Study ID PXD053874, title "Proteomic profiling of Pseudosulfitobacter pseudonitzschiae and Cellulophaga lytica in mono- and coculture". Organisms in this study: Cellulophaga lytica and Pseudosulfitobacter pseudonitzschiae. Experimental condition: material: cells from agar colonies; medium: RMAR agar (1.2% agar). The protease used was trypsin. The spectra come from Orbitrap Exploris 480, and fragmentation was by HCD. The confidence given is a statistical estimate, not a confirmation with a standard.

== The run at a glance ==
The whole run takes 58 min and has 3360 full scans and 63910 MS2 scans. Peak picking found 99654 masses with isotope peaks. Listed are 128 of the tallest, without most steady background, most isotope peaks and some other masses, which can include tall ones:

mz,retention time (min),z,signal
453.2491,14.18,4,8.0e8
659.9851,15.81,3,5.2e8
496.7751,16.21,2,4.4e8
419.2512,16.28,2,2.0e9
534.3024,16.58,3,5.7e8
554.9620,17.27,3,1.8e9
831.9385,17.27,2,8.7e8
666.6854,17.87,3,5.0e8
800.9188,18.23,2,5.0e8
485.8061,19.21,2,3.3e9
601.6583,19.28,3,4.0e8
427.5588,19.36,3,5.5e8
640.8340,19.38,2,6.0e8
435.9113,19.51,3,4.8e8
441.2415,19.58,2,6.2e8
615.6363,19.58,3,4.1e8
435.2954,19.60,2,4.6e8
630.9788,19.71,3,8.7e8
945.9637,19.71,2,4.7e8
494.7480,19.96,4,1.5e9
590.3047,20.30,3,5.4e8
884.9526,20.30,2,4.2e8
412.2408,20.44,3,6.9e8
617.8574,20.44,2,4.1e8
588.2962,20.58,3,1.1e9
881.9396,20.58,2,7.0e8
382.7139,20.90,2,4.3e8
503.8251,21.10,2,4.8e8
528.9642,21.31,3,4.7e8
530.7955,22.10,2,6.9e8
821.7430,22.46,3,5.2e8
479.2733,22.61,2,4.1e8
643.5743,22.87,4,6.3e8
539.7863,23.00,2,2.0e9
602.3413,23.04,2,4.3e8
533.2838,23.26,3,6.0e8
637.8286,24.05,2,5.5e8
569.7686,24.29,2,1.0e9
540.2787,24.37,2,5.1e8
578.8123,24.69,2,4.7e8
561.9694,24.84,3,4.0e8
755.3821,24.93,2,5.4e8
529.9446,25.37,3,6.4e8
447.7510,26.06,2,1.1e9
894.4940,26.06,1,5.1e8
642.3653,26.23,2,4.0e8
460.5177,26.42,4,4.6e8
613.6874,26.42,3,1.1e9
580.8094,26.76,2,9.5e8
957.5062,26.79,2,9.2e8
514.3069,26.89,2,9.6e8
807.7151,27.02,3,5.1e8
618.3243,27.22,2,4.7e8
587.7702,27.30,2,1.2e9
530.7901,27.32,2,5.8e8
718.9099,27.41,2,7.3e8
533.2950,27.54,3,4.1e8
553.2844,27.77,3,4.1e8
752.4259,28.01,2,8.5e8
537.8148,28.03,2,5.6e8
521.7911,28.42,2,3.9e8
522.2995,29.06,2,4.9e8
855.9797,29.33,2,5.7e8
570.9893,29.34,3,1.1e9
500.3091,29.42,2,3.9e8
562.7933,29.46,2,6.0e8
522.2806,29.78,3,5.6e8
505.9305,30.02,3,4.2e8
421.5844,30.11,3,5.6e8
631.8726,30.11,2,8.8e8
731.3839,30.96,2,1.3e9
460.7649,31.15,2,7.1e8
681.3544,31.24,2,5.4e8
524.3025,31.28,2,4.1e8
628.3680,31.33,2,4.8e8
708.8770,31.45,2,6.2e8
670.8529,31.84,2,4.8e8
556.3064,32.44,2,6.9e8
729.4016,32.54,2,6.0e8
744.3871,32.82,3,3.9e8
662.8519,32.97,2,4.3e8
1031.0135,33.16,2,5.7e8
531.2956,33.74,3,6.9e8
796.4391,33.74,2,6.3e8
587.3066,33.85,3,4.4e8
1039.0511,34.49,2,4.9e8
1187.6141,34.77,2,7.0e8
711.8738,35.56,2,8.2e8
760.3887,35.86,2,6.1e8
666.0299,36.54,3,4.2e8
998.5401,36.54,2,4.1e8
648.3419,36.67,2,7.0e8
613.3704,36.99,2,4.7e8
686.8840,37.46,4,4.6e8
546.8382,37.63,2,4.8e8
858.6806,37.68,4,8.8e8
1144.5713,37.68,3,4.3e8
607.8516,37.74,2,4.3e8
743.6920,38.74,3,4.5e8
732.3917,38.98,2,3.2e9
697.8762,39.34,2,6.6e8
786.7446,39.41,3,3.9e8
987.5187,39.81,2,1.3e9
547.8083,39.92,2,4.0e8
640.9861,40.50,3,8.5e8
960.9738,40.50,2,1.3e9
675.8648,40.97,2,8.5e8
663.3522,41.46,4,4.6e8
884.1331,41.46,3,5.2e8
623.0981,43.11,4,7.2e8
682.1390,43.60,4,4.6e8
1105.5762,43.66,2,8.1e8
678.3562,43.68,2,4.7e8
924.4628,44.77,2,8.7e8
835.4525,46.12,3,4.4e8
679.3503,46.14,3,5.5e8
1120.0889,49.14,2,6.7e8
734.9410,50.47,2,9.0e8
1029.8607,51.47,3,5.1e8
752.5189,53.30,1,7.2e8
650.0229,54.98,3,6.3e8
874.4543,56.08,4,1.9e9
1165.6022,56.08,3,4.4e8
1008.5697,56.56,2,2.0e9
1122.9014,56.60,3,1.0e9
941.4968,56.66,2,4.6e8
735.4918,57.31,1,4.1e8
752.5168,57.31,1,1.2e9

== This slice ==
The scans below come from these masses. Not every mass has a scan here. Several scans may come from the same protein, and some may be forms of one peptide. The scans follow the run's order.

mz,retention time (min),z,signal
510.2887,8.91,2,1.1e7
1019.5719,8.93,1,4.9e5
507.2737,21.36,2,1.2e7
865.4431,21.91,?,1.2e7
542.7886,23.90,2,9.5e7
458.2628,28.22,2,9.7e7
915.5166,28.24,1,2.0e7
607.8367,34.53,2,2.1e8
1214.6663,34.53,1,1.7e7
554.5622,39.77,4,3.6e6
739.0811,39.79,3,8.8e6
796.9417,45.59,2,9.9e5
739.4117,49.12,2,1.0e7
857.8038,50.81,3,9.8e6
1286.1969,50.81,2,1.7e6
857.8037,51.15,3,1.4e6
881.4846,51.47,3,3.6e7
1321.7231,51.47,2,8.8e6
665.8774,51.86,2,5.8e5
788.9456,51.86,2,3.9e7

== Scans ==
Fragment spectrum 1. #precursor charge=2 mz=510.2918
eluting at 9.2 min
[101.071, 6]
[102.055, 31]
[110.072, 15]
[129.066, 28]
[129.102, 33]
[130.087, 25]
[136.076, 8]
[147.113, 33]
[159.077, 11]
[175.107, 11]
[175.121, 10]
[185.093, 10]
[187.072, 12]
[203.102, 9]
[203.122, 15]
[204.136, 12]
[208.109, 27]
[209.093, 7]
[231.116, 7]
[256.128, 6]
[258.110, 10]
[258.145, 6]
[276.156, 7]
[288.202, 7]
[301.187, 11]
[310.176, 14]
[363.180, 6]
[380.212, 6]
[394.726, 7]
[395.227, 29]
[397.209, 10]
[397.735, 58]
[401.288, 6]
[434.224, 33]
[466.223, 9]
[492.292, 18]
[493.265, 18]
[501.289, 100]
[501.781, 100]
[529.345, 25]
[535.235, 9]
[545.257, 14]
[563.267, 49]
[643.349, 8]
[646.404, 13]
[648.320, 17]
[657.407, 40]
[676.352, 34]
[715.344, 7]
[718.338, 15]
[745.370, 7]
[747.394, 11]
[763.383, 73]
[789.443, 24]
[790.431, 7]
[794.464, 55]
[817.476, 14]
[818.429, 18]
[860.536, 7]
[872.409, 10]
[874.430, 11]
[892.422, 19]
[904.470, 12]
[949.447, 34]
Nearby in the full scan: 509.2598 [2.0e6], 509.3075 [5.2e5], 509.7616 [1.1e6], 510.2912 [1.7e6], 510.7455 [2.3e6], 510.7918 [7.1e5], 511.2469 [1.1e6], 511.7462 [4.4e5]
Possible identities:
  QPHQQIIR | 95%
Fragment assignments: 101.071 (a1); 110.072 (imm. H); 175.121 (y1); 208.109 (b2-H2O); 209.093 (b2-NH3); 288.202 (y2); 363.180 (b3); 397.735 (y6++); 401.288 (y3); 501.289 (precursor-H2O++); 501.781 (precursor-NH3++); 529.345 (y4); 657.407 (y5); 715.344 (b6-NH3); 794.464 (y6)
Likely interfering peptide: AGESIESAEK (2+), giving 129.066 (b2); 147.113 (y1); 258.110 (b3); 276.156 (y2); 434.224 (y4); 563.267 (y5); 676.352 (y6); 763.383 (y7); 892.422 (y8); 949.447 (y9)

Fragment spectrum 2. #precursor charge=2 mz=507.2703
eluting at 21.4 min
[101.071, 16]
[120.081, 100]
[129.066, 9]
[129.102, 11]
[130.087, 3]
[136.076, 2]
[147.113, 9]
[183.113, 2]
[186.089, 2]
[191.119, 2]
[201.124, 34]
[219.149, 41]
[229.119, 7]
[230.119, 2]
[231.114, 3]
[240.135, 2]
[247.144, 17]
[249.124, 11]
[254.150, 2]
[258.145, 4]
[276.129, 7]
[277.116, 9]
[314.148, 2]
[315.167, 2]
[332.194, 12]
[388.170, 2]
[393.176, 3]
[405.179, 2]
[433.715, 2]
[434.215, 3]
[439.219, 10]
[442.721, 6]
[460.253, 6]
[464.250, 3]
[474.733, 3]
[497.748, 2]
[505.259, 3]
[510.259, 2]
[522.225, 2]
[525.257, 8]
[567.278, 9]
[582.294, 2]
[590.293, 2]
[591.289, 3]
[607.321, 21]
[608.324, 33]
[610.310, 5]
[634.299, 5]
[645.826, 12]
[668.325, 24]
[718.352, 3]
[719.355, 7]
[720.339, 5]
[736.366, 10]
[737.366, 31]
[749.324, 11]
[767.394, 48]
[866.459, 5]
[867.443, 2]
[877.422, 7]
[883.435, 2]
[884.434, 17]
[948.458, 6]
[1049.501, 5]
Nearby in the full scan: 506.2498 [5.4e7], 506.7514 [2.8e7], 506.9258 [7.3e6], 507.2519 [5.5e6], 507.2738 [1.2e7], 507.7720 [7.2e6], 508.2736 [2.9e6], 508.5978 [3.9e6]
Possible identities:
  FVVTGAYEK | 99%
Fragment assignments: 101.071 (int. GA-CO); 120.081 (imm. F); 129.066 (int. GA); 129.102 (y1-H2O); 130.087 (y1-NH3); 136.076 (imm. Y); 147.113 (y1); 183.113 (int. VT-H2O); 201.124 (int. VT); 219.149 (a2); 247.144 (b2); 258.145 (y2-H2O); 393.176 (int. TGAY); 439.219 (y3); 510.259 (y4); 567.278 (y5); 668.325 (y6); 767.394 (y7); 866.459 (y8)

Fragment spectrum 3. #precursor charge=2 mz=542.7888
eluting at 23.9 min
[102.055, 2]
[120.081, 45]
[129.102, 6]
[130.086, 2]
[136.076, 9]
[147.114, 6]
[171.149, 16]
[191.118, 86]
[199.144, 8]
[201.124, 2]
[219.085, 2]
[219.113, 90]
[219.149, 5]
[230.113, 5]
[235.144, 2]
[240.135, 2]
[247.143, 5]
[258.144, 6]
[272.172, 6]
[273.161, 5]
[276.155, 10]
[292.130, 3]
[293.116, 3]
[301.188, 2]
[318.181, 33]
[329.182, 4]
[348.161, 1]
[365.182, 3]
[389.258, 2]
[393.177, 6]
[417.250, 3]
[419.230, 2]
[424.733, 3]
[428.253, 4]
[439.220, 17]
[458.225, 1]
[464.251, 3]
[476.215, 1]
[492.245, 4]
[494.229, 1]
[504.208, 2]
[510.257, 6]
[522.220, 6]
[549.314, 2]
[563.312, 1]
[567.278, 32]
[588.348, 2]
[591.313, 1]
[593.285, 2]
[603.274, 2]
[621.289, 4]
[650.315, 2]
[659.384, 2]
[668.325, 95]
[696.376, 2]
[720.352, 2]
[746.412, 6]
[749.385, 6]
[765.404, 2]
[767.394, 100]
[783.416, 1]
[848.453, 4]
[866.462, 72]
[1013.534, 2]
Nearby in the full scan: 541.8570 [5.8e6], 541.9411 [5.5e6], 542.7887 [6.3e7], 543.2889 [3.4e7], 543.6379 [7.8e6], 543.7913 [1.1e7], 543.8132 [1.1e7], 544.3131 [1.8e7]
Relative to scan 2, this peptide measures about 71.04 Da heavier. Recurring here: that scan's y1, y3, y4, y5, y6, y7 and y8. Moved by the same mass: scan 2's b2 to 318.181 (b3 here).
Possible identities:
  AFVVTGAYEK | 99%
Fragment assignments: 102.055 (imm. E); 120.081 (imm. F); 129.102 (y1-H2O); 130.086 (y1-NH3); 136.076 (imm. Y); 147.114 (y1); 171.149 (int. VV-CO); 191.118 (a2); 199.144 (int. VV); 201.124 (int. VT); 219.113 (b2); 219.149 (int. FV-CO); 230.113 (int. TGA); 247.143 (int. FV); 258.144 (y2-H2O); 276.155 (y2); 292.130 (int. GAY); 293.116 (int. YE); 318.181 (b3); 329.182 (int. VTGA); 389.258 (a4); 393.177 (int. TGAY); 417.250 (b4); 424.733 (y8-H2O++); 439.220 (y3); 492.245 (y4-H2O); 510.257 (y4); 567.278 (y5); 650.315 (y6-H2O); 668.325 (y6); 749.385 (y7-H2O); 767.394 (y7); 848.453 (y8-H2O); 866.462 (y8); 1013.534 (y9)
Likely interfering peptide: HLNLAFSVSATSRPK (3+), giving 549.314 (b5); 588.348 (y5); 659.384 (y6); 746.412 (y7); 783.416 (b7)

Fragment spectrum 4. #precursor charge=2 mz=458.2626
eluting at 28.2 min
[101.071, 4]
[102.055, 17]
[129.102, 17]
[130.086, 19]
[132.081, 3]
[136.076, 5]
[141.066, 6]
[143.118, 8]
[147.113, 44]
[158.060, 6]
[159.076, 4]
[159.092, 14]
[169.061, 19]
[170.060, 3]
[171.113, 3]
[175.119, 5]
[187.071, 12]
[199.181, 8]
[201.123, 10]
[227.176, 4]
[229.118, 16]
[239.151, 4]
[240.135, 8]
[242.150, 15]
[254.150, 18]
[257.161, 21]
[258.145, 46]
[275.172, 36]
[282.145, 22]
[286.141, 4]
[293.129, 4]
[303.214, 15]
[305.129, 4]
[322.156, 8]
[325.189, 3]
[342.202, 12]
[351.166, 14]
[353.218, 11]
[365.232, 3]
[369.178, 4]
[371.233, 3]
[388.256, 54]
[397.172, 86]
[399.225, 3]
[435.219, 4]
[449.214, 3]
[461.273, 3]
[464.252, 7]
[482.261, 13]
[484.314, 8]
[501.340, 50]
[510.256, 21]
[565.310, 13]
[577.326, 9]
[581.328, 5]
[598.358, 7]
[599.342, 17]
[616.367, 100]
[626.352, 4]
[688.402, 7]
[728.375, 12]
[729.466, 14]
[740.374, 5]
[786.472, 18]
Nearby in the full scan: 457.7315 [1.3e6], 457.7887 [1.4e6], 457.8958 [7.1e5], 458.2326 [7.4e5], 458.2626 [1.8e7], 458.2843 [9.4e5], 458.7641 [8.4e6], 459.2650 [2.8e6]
Possible identities:
  EGLDLLQK | 99%
Fragment assignments: 101.071 (imm. Q); 102.055 (a1); 129.102 (y1-H2O); 130.086 (y1-NH3); 143.118 (int. GL-CO); 147.113 (y1); 159.076 (a2); 169.061 (b2-H2O); 171.113 (int. GL); 187.071 (b2); 199.181 (int. LL-CO); 201.123 (int. LD-CO); 227.176 (int. LL); 229.118 (int. LD); 242.150 (int. LQ); 257.161 (y2-H2O); 258.145 (y2-NH3); 275.172 (y2); 282.145 (b3-H2O); 286.141 (int. GLD); 342.202 (int. LDL); 365.232 (y6++); 371.233 (y3-NH3); 388.256 (y3); 397.172 (b4-H2O); 399.225 (int. GLDL); 484.314 (y4-NH3); 501.340 (y4); 510.256 (b5-H2O); 598.358 (y5-H2O); 599.342 (y5-NH3); 616.367 (y5); 786.472 (y7)

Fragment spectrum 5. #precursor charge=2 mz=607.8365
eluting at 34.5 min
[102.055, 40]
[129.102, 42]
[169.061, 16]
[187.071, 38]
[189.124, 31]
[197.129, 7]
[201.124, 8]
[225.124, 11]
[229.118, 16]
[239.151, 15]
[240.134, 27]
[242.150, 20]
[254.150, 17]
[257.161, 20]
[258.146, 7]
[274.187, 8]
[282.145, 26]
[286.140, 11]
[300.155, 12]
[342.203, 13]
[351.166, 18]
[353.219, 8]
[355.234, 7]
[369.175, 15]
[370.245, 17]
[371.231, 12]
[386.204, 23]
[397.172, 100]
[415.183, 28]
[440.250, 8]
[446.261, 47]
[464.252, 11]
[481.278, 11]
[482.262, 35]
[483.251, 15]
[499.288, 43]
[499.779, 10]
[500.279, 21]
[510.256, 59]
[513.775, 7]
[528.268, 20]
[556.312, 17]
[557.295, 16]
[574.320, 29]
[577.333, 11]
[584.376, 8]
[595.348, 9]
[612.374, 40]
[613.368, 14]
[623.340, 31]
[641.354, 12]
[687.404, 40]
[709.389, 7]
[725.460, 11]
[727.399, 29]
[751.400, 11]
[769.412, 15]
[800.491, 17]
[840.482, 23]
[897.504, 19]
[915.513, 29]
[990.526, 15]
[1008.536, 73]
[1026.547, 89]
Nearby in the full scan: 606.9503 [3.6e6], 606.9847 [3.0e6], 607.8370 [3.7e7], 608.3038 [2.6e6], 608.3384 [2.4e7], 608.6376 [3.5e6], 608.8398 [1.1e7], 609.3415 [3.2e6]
Against scan 4, the neutral mass is about 299.15 Da heavier. The peaks in common include that scan's b2. Shifted by that mass: that scan's y1 to 446.261 (y4 here), y2 to 574.320 (y5 here), y3 to 687.404 (y6 here), y4 to 800.491 (y7 here), y5 to 915.513 (y8 here).
Possible identities:
  EGLDLLQKEIG | 99%
Fragment assignments: 102.055 (a1); 169.061 (b2-H2O); 187.071 (b2); 189.124 (y2); 201.124 (int. LD-CO); 229.118 (int. LD); 240.134 (int. KE-H2O); 242.150 (int. LQ); 257.161 (int. QK); 258.146 (int. KE); 282.145 (b3-H2O); 286.140 (int. GLD); 300.155 (b3); 342.203 (int. LDL); 353.219 (int. KEI-H2O); 355.234 (int. LLQ); 370.245 (int. LQK); 371.231 (int. KEI); 386.204 (int. QKE); 397.172 (b4-H2O); 415.183 (b4); 440.250 (b8-H2O++); 446.261 (y4); 499.288 (int. LQKE); 510.256 (b5-H2O); 513.775 (b9++); 528.268 (b5); 556.312 (y5-H2O); 557.295 (y5-NH3); 574.320 (y5); 623.340 (b6-H2O); 641.354 (b6); 687.404 (y6); 751.400 (b7-H2O); 769.412 (b7); 800.491 (y7); 897.504 (b8); 915.513 (y8); 1008.536 (b9-H2O); 1026.547 (b9)

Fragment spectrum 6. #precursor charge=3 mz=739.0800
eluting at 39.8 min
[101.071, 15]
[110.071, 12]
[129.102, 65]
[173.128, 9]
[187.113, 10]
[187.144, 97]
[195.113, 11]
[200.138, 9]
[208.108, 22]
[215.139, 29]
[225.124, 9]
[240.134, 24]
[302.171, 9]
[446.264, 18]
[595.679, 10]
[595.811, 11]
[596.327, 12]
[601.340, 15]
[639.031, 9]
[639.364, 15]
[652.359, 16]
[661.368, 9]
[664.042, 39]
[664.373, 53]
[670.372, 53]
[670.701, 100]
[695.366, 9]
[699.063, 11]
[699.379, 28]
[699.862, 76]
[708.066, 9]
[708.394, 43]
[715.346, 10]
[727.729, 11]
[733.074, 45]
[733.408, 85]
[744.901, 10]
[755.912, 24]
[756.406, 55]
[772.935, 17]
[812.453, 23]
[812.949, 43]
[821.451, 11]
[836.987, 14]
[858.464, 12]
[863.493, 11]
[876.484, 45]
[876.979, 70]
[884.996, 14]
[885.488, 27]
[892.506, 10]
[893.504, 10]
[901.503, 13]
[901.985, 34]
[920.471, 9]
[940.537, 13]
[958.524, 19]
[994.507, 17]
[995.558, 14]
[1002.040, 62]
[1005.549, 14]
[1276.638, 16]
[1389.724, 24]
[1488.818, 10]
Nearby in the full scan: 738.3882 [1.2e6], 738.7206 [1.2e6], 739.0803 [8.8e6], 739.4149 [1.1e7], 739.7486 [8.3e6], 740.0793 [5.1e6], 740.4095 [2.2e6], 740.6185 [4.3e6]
Possible identities:
  QPHQQIIREGLDLLQKEIG | 60%
  anything else | 40%
Fragment assignments: 101.071 (a1); 110.071 (imm. H); 208.108 (b2-H2O); 446.264 (y4); 664.042 (y17+++); 664.373 (y17+++ M+1); 670.372 (y6-NH3); 699.379 (b12-H2O++); 699.862 (b12-NH3++); 715.346 (b6-NH3); 733.074 (precursor-H2O+++); 733.408 (precursor-NH3+++); 755.912 (b13-H2O++); 756.406 (b13-NH3++); 812.453 (b14-H2O++); 812.949 (b14-NH3++); 821.451 (b14++); 876.484 (b15-H2O++); 876.979 (b15-NH3++); 885.488 (b15++); 940.537 (b16-H2O++); 995.558 (y17++); 1005.549 (b17-NH3++)

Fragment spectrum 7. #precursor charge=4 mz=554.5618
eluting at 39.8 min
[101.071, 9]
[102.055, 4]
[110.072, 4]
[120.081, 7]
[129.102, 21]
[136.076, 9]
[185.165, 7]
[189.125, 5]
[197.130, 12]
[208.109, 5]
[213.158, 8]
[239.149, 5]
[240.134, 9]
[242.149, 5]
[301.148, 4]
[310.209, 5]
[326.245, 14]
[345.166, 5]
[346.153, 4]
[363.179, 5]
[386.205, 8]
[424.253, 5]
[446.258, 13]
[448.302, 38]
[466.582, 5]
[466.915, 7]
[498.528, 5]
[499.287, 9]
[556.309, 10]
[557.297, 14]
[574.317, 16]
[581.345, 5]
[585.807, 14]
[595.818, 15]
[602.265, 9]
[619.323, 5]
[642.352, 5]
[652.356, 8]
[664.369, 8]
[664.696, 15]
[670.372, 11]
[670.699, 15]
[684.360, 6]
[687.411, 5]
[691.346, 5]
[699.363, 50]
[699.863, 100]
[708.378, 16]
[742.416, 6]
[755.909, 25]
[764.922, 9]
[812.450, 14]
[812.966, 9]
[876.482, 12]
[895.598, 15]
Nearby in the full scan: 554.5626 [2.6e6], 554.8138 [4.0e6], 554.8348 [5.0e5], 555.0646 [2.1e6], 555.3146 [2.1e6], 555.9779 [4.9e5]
Compared with scan 5, the neutral mass is about 1000.56 Da heavier. The peaks in common include that scan's y2, y4, y5 and y6.
Possible identities:
  QPHQQIIREGLDLLQKEIG | 90%
Fragment assignments: 101.071 (a1); 102.055 (imm. E); 110.072 (imm. H); 189.125 (y2); 208.109 (b2-H2O); 242.149 (int. QI); 301.148 (b5-H2O++); 345.166 (b3-H2O); 346.153 (b3-NH3); 363.179 (b3); 386.205 (int. QKE); 446.258 (y4); 499.287 (int. LQKE); 556.309 (y5-H2O); 557.297 (y5-NH3); 574.317 (y5); 585.807 (b10-NH3++); 602.265 (b5-NH3); 642.352 (b11-NH3++); 670.372 (y6-NH3); 687.411 (y6); 699.363 (b12-H2O++); 699.863 (b12-NH3++); 708.378 (b12++); 742.416 (y13++); 755.909 (b13-H2O++); 764.922 (b13++); 812.450 (b14-H2O++); 876.482 (b15-H2O++)

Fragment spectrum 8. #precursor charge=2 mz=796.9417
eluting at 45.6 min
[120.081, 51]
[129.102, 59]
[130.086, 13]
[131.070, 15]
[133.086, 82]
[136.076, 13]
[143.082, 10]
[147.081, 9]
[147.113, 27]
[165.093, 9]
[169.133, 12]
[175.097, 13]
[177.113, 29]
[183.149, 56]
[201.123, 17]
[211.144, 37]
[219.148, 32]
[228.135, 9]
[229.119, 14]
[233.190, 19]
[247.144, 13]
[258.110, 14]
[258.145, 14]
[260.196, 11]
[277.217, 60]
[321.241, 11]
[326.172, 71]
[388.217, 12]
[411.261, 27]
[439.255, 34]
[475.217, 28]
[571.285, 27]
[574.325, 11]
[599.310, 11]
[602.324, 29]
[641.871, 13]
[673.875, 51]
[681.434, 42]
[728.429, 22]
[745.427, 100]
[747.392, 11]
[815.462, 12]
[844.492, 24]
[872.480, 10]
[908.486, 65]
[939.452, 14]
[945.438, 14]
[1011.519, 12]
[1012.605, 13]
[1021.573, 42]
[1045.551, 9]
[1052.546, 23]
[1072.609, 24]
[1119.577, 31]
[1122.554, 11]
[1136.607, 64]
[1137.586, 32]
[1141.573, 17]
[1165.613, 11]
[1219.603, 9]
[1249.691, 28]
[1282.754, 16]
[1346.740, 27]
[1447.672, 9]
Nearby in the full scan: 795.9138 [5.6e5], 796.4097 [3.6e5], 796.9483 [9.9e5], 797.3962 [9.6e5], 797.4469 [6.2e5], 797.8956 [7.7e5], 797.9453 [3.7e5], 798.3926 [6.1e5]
Possible identities:
  VFPLDIYPM(ox)QLLK | 99%
Fragment assignments: 120.081 (imm. F); 129.102 (y1-H2O); 130.086 (y1-NH3); 136.076 (imm. Y); 147.113 (y1); 219.148 (a2); 247.144 (b2); 260.196 (y2); 326.172 (int. PLD); 439.255 (int. PLDI); 641.871 (y11-CH4SO++); 673.875 (y11++); 681.434 (y6-CH4SO); 745.427 (y6); 844.492 (y7-CH4SO); 908.486 (y7); 1021.573 (y8); 1072.609 (y9-CH4SO); 1119.577 (y9-NH3); 1136.607 (y9); 1249.691 (y10); 1346.740 (y11)

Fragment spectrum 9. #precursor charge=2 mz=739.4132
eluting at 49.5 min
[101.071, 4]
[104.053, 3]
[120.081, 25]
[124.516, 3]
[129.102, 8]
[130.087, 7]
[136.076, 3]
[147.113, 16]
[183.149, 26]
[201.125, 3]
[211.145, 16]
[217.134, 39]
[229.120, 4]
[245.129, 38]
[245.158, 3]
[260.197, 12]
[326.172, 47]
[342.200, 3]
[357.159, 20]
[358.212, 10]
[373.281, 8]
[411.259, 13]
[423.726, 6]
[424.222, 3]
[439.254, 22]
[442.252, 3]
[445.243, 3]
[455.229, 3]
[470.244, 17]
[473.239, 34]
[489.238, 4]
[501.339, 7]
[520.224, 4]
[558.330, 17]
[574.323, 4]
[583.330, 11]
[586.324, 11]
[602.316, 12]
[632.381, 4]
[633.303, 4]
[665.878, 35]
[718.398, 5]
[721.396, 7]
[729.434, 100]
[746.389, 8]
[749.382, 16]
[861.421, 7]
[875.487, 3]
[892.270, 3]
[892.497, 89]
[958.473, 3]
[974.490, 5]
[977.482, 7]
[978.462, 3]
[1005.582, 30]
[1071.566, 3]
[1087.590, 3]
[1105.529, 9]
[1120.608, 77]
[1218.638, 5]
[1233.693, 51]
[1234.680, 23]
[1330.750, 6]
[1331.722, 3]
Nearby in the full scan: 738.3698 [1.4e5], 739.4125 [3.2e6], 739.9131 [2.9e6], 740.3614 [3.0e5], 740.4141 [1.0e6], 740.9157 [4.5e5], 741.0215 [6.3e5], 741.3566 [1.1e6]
Possible identities:
  FPLDIYPMQLLK | 99%
Fragment assignments: 101.071 (imm. Q); 104.053 (imm. M); 120.081 (imm. F); 129.102 (y1-H2O); 130.087 (y1-NH3); 136.076 (imm. Y); 147.113 (y1); 183.149 (int. PL-CO); 201.125 (int. LD-CO); 211.145 (int. PL); 217.134 (a2); 229.120 (int. LD); 245.129 (b2); 260.197 (y2); 326.172 (int. PLD); 342.200 (int. LDI); 357.159 (int. PMQ); 358.212 (b3); 373.281 (y3); 439.254 (int. PLDI); 445.243 (a4); 455.229 (b4-H2O); 470.244 (int. PMQL); 473.239 (b4); 489.238 (int. DIYP); 501.339 (y4); 520.224 (int. YPMQ); 558.330 (a5); 583.330 (int. PMQLL); 586.324 (b5); 602.316 (int. PLDIY); 632.381 (y5); 665.878 (y11++); 721.396 (a6); 729.434 (y6); 749.382 (b6); 892.497 (y7); 977.482 (b8); 1005.582 (y8); 1120.608 (y9); 1233.693 (y10); 1330.750 (y11)

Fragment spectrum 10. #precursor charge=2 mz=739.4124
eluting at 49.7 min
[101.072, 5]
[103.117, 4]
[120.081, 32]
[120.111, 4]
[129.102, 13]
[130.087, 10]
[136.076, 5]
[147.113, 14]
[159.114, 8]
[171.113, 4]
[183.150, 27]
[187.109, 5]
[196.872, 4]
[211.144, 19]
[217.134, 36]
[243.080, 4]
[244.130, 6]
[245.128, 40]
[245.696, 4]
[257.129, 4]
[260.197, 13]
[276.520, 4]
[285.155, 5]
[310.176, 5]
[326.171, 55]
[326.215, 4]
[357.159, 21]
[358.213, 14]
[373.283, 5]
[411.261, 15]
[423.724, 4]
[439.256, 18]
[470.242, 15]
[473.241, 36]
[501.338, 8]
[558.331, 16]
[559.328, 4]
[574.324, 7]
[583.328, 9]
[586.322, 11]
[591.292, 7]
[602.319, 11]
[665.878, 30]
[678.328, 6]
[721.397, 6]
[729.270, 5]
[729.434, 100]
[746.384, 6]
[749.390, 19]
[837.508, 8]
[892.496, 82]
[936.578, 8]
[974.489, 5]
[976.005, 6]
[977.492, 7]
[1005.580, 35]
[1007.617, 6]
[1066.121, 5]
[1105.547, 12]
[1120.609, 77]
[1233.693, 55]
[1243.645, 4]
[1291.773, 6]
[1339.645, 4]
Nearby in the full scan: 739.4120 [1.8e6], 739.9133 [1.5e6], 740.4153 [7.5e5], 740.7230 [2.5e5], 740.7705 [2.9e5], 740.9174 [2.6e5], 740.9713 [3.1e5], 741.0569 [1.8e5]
Same precursor as scan 9 and at about the same time. Recurring here: that scan's y3, y4, y6, y7, y8, y9, y10 and y11++.
Possible identities:
  FPLDIYPMQLLK | 99%
Fragment assignments: 101.072 (imm. Q); 120.081 (imm. F); 129.102 (y1-H2O); 130.087 (y1-NH3); 136.076 (imm. Y); 147.113 (y1); 183.150 (int. PL-CO); 211.144 (int. PL); 217.134 (a2); 245.128 (b2); 260.197 (y2); 326.171 (int. PLD); 357.159 (int. PMQ); 358.213 (b3); 373.283 (y3); 439.256 (int. PLDI); 470.242 (int. PMQL); 473.241 (b4); 501.338 (y4); 558.331 (a5); 583.328 (int. PMQLL); 586.322 (b5); 602.319 (int. PLDIY); 665.878 (y11++); 721.397 (a6); 729.434 (y6); 749.390 (b6); 892.496 (y7); 977.492 (b8); 1005.580 (y8); 1105.547 (b9); 1120.609 (y9); 1233.693 (y10)

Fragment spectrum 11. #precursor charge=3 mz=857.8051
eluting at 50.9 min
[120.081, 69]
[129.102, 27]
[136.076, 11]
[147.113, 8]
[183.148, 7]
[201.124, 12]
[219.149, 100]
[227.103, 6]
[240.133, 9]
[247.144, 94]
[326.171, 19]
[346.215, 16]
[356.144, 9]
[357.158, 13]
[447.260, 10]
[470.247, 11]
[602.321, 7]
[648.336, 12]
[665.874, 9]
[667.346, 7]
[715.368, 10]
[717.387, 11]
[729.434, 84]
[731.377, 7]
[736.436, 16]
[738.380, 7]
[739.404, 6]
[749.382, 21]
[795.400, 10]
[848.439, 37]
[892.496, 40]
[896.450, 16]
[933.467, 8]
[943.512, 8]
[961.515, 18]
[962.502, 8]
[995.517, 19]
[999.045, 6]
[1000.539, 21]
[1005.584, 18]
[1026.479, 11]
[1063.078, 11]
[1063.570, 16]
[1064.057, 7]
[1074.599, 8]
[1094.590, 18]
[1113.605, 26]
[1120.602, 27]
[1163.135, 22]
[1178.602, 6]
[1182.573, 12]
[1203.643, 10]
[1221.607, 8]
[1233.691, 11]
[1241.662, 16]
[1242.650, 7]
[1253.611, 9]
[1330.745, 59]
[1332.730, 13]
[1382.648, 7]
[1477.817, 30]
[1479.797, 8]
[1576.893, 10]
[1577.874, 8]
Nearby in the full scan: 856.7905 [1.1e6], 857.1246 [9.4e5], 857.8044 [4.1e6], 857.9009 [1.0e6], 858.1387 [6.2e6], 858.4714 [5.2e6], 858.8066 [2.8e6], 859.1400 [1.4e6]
Relative to scan 9, this peptide measures about 1093.58 Da heavier. The peaks in common include scan 9's y1, y6, y7, y8, y9, y10, y11 and y11++.
Possible identities:
  FVVTGAYEKVFPLDIYPMQLLK | 99%
Fragment assignments: 120.081 (imm. F); 129.102 (y1-H2O); 136.076 (imm. Y); 147.113 (y1); 201.124 (int. VT); 219.149 (a2); 247.144 (b2); 326.171 (int. PLD); 346.215 (b3); 357.158 (int. PMQ); 447.260 (b4); 470.247 (int. PMQL); 602.321 (int. PLDIY); 665.874 (y11++); 717.387 (b13-H2O++); 729.434 (y6); 738.380 (b7); 739.404 (y12++); 892.496 (y7); 961.515 (b17-H2O++); 995.517 (b9); 999.045 (y16++); 1005.584 (y8); 1063.078 (y18++); 1063.570 (y18++ M+1); 1094.590 (b10); 1113.605 (y19++); 1120.602 (y9); 1163.135 (y20++); 1203.643 (y21-H2O++); 1233.691 (y10); 1241.662 (b11); 1330.745 (y11); 1477.817 (y12); 1576.893 (y13)

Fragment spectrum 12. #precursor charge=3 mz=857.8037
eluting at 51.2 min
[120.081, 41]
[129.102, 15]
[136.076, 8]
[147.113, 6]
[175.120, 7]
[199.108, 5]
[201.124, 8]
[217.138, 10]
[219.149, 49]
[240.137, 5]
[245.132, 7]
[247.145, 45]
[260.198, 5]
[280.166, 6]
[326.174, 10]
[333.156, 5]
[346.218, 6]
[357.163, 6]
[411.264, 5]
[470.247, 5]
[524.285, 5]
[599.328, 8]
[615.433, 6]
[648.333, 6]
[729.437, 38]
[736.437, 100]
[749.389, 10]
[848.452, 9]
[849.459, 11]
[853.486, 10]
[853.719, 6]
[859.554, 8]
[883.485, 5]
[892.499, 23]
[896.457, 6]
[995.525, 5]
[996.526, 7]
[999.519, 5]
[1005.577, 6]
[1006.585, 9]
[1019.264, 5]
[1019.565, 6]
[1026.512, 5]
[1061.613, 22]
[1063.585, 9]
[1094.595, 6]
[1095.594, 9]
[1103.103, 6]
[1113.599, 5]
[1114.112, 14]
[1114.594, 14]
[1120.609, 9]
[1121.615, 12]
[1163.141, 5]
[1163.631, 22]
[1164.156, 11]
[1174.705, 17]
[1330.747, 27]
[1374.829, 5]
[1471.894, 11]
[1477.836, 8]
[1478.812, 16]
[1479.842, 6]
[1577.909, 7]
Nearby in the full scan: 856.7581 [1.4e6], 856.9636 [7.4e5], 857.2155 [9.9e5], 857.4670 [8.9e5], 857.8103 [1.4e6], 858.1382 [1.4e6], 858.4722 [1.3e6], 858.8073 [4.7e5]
The same precursor as scan 11 and at about the same time. Recurring here: scan 11's y6, y7, y8, y9, y11, y12, y19++ and y20++.
Possible identities:
  FVVTGAYEKVFPLDIYPMQLLK | 99%
Fragment assignments: 120.081 (imm. F); 129.102 (y1-H2O); 136.076 (imm. Y); 147.113 (y1); 219.149 (a2); 247.145 (b2); 260.198 (y2); 326.174 (int. PLD); 346.218 (b3); 357.163 (int. PMQ); 470.247 (int. PMQL); 729.437 (y6); 892.499 (y7); 995.525 (b9); 1005.577 (y8); 1094.595 (b10); 1113.599 (y19++); 1120.609 (y9); 1121.615 (y9 M+1); 1163.141 (y20++); 1330.747 (y11); 1477.836 (y12)

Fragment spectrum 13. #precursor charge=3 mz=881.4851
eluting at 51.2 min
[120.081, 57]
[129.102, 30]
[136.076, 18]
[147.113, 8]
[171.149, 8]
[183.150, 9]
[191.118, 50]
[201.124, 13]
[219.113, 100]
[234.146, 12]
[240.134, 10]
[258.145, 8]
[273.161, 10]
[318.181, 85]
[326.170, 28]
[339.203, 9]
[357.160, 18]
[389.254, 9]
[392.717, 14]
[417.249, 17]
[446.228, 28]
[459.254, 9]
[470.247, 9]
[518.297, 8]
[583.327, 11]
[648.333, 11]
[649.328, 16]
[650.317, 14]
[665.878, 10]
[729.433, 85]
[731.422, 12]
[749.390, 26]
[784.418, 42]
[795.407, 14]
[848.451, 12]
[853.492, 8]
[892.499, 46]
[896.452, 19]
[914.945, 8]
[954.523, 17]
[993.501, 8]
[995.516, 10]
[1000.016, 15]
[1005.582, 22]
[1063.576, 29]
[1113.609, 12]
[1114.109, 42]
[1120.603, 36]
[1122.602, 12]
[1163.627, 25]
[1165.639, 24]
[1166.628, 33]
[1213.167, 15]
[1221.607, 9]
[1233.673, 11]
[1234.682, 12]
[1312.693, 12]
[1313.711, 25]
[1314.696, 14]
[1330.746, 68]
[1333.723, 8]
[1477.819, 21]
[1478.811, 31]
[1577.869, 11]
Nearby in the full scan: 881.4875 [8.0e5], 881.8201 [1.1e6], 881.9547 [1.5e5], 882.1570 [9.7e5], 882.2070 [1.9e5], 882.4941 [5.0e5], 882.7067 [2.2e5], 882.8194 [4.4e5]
Relative to scan 11, the neutral mass is about 71.04 Da heavier. Recurring here: scan 11's y6, y7, y8, y9, y11, y11++, y12 and y19++. Shifted by that mass: scan 11's b2 to 318.181 (b3 here), b3 to 417.249 (b4 here), b4 to 518.297 (b5 here), b10 to 1165.639 (b11 here), b11 to 1312.693 (b12 here).
Possible identities:
  AFVVTGAYEKVFPLDIYPMQLLK | 99%
Fragment assignments: 120.081 (imm. F); 129.102 (y1-H2O); 136.076 (imm. Y); 147.113 (y1); 191.118 (a2); 201.124 (int. VT); 219.113 (b2); 240.134 (int. EK-H2O); 258.145 (int. EK); 318.181 (b3); 326.170 (int. PLD); 357.160 (int. PMQ); 389.254 (a4); 417.249 (b4); 470.247 (int. PMQL); 518.297 (b5); 583.327 (int. PMQLL); 648.333 (b12-NH3++); 665.878 (y11++); 729.433 (y6); 892.499 (y7); 1005.582 (y8); 1113.609 (y19++); 1120.603 (y9); 1165.639 (b11); 1312.693 (b12); 1313.711 (y11-NH3); 1330.746 (y11); 1477.819 (y12); 1478.811 (y12 M+1)

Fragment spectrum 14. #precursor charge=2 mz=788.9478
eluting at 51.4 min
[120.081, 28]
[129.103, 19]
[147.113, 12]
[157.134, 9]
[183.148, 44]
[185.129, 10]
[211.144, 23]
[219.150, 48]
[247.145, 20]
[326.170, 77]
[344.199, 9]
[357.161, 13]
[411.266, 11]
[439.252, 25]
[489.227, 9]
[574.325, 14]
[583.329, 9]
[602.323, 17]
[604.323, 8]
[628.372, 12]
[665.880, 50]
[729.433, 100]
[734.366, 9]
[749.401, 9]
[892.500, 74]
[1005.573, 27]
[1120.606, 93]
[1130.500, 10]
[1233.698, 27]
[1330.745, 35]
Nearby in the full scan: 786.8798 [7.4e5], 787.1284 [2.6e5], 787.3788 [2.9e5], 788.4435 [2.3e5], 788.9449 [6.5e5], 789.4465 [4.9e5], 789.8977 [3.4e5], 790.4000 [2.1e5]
Against scan 8, this peptide measures about 15.99 Da lighter. The peaks in common include that scan's b2 and y1. Shifted by that mass: scan 8's y6 to 729.433, y7 to 892.500, y8 to 1005.573, y9 to 1120.606, y10 to 1233.698.
Possible identities:
  VFPLDIYPMQLLK | 99%
Fragment assignments: 120.081 (imm. F); 129.103 (y1-H2O); 147.113 (y1); 183.148 (int. PL-CO); 211.144 (int. PL); 219.150 (a2); 247.145 (b2); 326.170 (int. PLD); 344.199 (b3); 357.161 (int. PMQ); 583.329 (int. PMQLL); 602.323 (int. PLDIY); 665.880 (y11++); 729.433 (y6); 892.500 (y7); 1005.573 (y8); 1120.606 (y9); 1233.698 (y10); 1330.745 (y11)

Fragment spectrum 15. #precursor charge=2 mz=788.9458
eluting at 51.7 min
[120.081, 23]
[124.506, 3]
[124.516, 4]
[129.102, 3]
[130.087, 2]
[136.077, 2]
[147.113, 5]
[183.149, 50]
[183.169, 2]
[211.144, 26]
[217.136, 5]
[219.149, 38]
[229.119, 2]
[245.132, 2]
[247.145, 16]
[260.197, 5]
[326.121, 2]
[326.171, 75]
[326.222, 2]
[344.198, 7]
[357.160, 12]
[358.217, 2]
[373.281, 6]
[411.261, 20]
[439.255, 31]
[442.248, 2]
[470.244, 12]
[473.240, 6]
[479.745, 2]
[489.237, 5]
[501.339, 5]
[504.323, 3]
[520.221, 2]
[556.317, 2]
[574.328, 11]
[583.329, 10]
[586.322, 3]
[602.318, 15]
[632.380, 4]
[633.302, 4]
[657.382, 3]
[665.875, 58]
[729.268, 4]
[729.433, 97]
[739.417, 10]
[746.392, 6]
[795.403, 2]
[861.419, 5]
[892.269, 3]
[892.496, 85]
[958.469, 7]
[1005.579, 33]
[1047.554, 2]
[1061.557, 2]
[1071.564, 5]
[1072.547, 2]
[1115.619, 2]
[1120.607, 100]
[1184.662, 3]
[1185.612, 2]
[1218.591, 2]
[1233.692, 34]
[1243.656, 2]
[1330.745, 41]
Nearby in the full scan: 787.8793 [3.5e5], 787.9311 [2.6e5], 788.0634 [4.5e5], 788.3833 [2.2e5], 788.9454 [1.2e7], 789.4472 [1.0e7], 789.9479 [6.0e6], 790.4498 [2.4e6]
Same precursor as scan 14 and at about the same time. The peaks in common include that scan's y1, y6, y7, y8, y9, y10, y11 and y11++.
Possible identities:
  VFPLDIYPMQLLK | 99%
Fragment assignments: 120.081 (imm. F); 129.102 (y1-H2O); 130.087 (y1-NH3); 136.077 (imm. Y); 147.113 (y1); 183.149 (int. PL-CO); 211.144 (int. PL); 219.149 (a2); 229.119 (int. LD); 247.145 (b2); 260.197 (y2); 326.171 (int. PLD); 344.198 (b3); 357.160 (int. PMQ); 373.281 (y3); 439.255 (int. PLDI); 470.244 (int. PMQL); 473.240 (int. FPLD); 489.237 (int. DIYP); 501.339 (y4); 520.221 (int. YPMQ); 583.329 (int. PMQLL); 602.318 (int. PLDIY); 632.380 (y5); 665.875 (y11++); 729.433 (y6); 739.417 (y12++); 892.496 (y7); 1005.579 (y8); 1120.607 (y9); 1233.692 (y10); 1330.745 (y11)

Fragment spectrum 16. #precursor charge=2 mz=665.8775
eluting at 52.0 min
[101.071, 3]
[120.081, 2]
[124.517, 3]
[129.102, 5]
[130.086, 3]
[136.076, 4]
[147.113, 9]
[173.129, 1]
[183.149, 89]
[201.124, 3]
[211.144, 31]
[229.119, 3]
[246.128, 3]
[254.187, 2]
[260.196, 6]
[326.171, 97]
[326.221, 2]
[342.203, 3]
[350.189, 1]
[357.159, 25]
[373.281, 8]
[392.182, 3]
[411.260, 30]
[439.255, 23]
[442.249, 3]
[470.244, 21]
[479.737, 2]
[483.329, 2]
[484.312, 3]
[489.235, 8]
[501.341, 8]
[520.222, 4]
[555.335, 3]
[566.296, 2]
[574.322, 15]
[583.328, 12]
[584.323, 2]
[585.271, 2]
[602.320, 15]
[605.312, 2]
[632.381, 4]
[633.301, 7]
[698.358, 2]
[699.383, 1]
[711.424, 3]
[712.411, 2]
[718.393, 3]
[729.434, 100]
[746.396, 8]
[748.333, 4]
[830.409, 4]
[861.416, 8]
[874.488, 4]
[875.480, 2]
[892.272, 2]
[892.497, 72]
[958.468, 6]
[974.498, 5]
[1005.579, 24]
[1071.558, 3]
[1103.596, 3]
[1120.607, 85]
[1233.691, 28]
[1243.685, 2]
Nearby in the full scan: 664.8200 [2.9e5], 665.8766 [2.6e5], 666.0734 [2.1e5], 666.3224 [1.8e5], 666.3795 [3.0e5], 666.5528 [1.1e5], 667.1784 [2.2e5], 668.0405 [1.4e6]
Relative to scan 10, this peptide measures about 147.07 Da lighter. Shared peaks include that scan's y2, y3, y4, y6, y7, y8, y9 and y10. Shifted by that mass: that scan's b3 to 211.144 (b2 here), b4 to 326.171 (b3 here), b5 to 439.255 (b4 here), b6 to 602.320 (b5 here), b8 to 830.409 (b7 here).
Possible identities:
  PLDIYPMQLLK | 99%
Fragment assignments: 101.071 (imm. Q); 129.102 (y1-H2O); 130.086 (y1-NH3); 136.076 (imm. Y); 147.113 (y1); 183.149 (a2); 201.124 (int. LD-CO); 211.144 (b2); 229.119 (int. LD); 260.196 (y2); 326.171 (b3); 342.203 (int. LDI); 357.159 (int. PMQ); 373.281 (y3); 392.182 (int. DIY); 411.260 (a4); 439.255 (b4); 470.244 (int. PMQL); 483.329 (y4-H2O); 484.312 (y4-NH3); 489.235 (int. DIYP); 501.341 (y4); 520.222 (int. YPMQ); 574.322 (a5); 583.328 (int. PMQLL); 602.320 (b5); 632.381 (y5); 712.411 (y6-NH3); 729.434 (y6); 830.409 (b7); 892.497 (y7); 958.468 (b8); 1005.579 (y8); 1071.558 (b9); 1120.607 (y9); 1233.691 (y10)

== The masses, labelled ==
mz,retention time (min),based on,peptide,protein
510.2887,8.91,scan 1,QPHQQIIR,nqrA
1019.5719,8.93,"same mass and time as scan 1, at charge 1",QPHQQIIR,nqrA
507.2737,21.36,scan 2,FVVTGAYEK,nqrA
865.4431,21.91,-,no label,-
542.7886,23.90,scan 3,AFVVTGAYEK,nqrA
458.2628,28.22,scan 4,EGLDLLQK,nqrA
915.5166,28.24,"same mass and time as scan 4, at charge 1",EGLDLLQK,nqrA
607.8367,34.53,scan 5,EGLDLLQKEIG,nqrA
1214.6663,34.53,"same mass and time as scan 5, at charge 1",EGLDLLQKEIG,nqrA
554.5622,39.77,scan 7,QPHQQIIREGLDLLQKEIG,nqrA
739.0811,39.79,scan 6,QPHQQIIREGLDLLQKEIG (uncertain),"nqrA, if the peptide is right"
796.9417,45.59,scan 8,VFPLDIYPM(ox)QLLK,nqrA
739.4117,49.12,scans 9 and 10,FPLDIYPMQLLK,nqrA
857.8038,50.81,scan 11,FVVTGAYEKVFPLDIYPMQLLK,nqrA
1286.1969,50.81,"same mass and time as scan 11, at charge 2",FVVTGAYEKVFPLDIYPMQLLK,nqrA
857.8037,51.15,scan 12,FVVTGAYEKVFPLDIYPMQLLK,nqrA
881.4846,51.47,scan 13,AFVVTGAYEKVFPLDIYPMQLLK,nqrA
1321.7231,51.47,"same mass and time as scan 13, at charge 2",AFVVTGAYEKVFPLDIYPMQLLK,nqrA
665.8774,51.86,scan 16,PLDIYPMQLLK,nqrA
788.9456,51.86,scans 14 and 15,VFPLDIYPMQLLK,nqrA

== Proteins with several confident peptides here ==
- Scans 1, 2, 3, 4, 5, 7, 8, 9, 10, 11, 12, 13, 14, 15 and 16: 11 peptides of Na(+)-translocating NADH-quinone reductase subunit A (nqrA, F0RB65). These scans cover residues 375-397 and 431-449 of its 449 residues. Scan 6 may belong here too.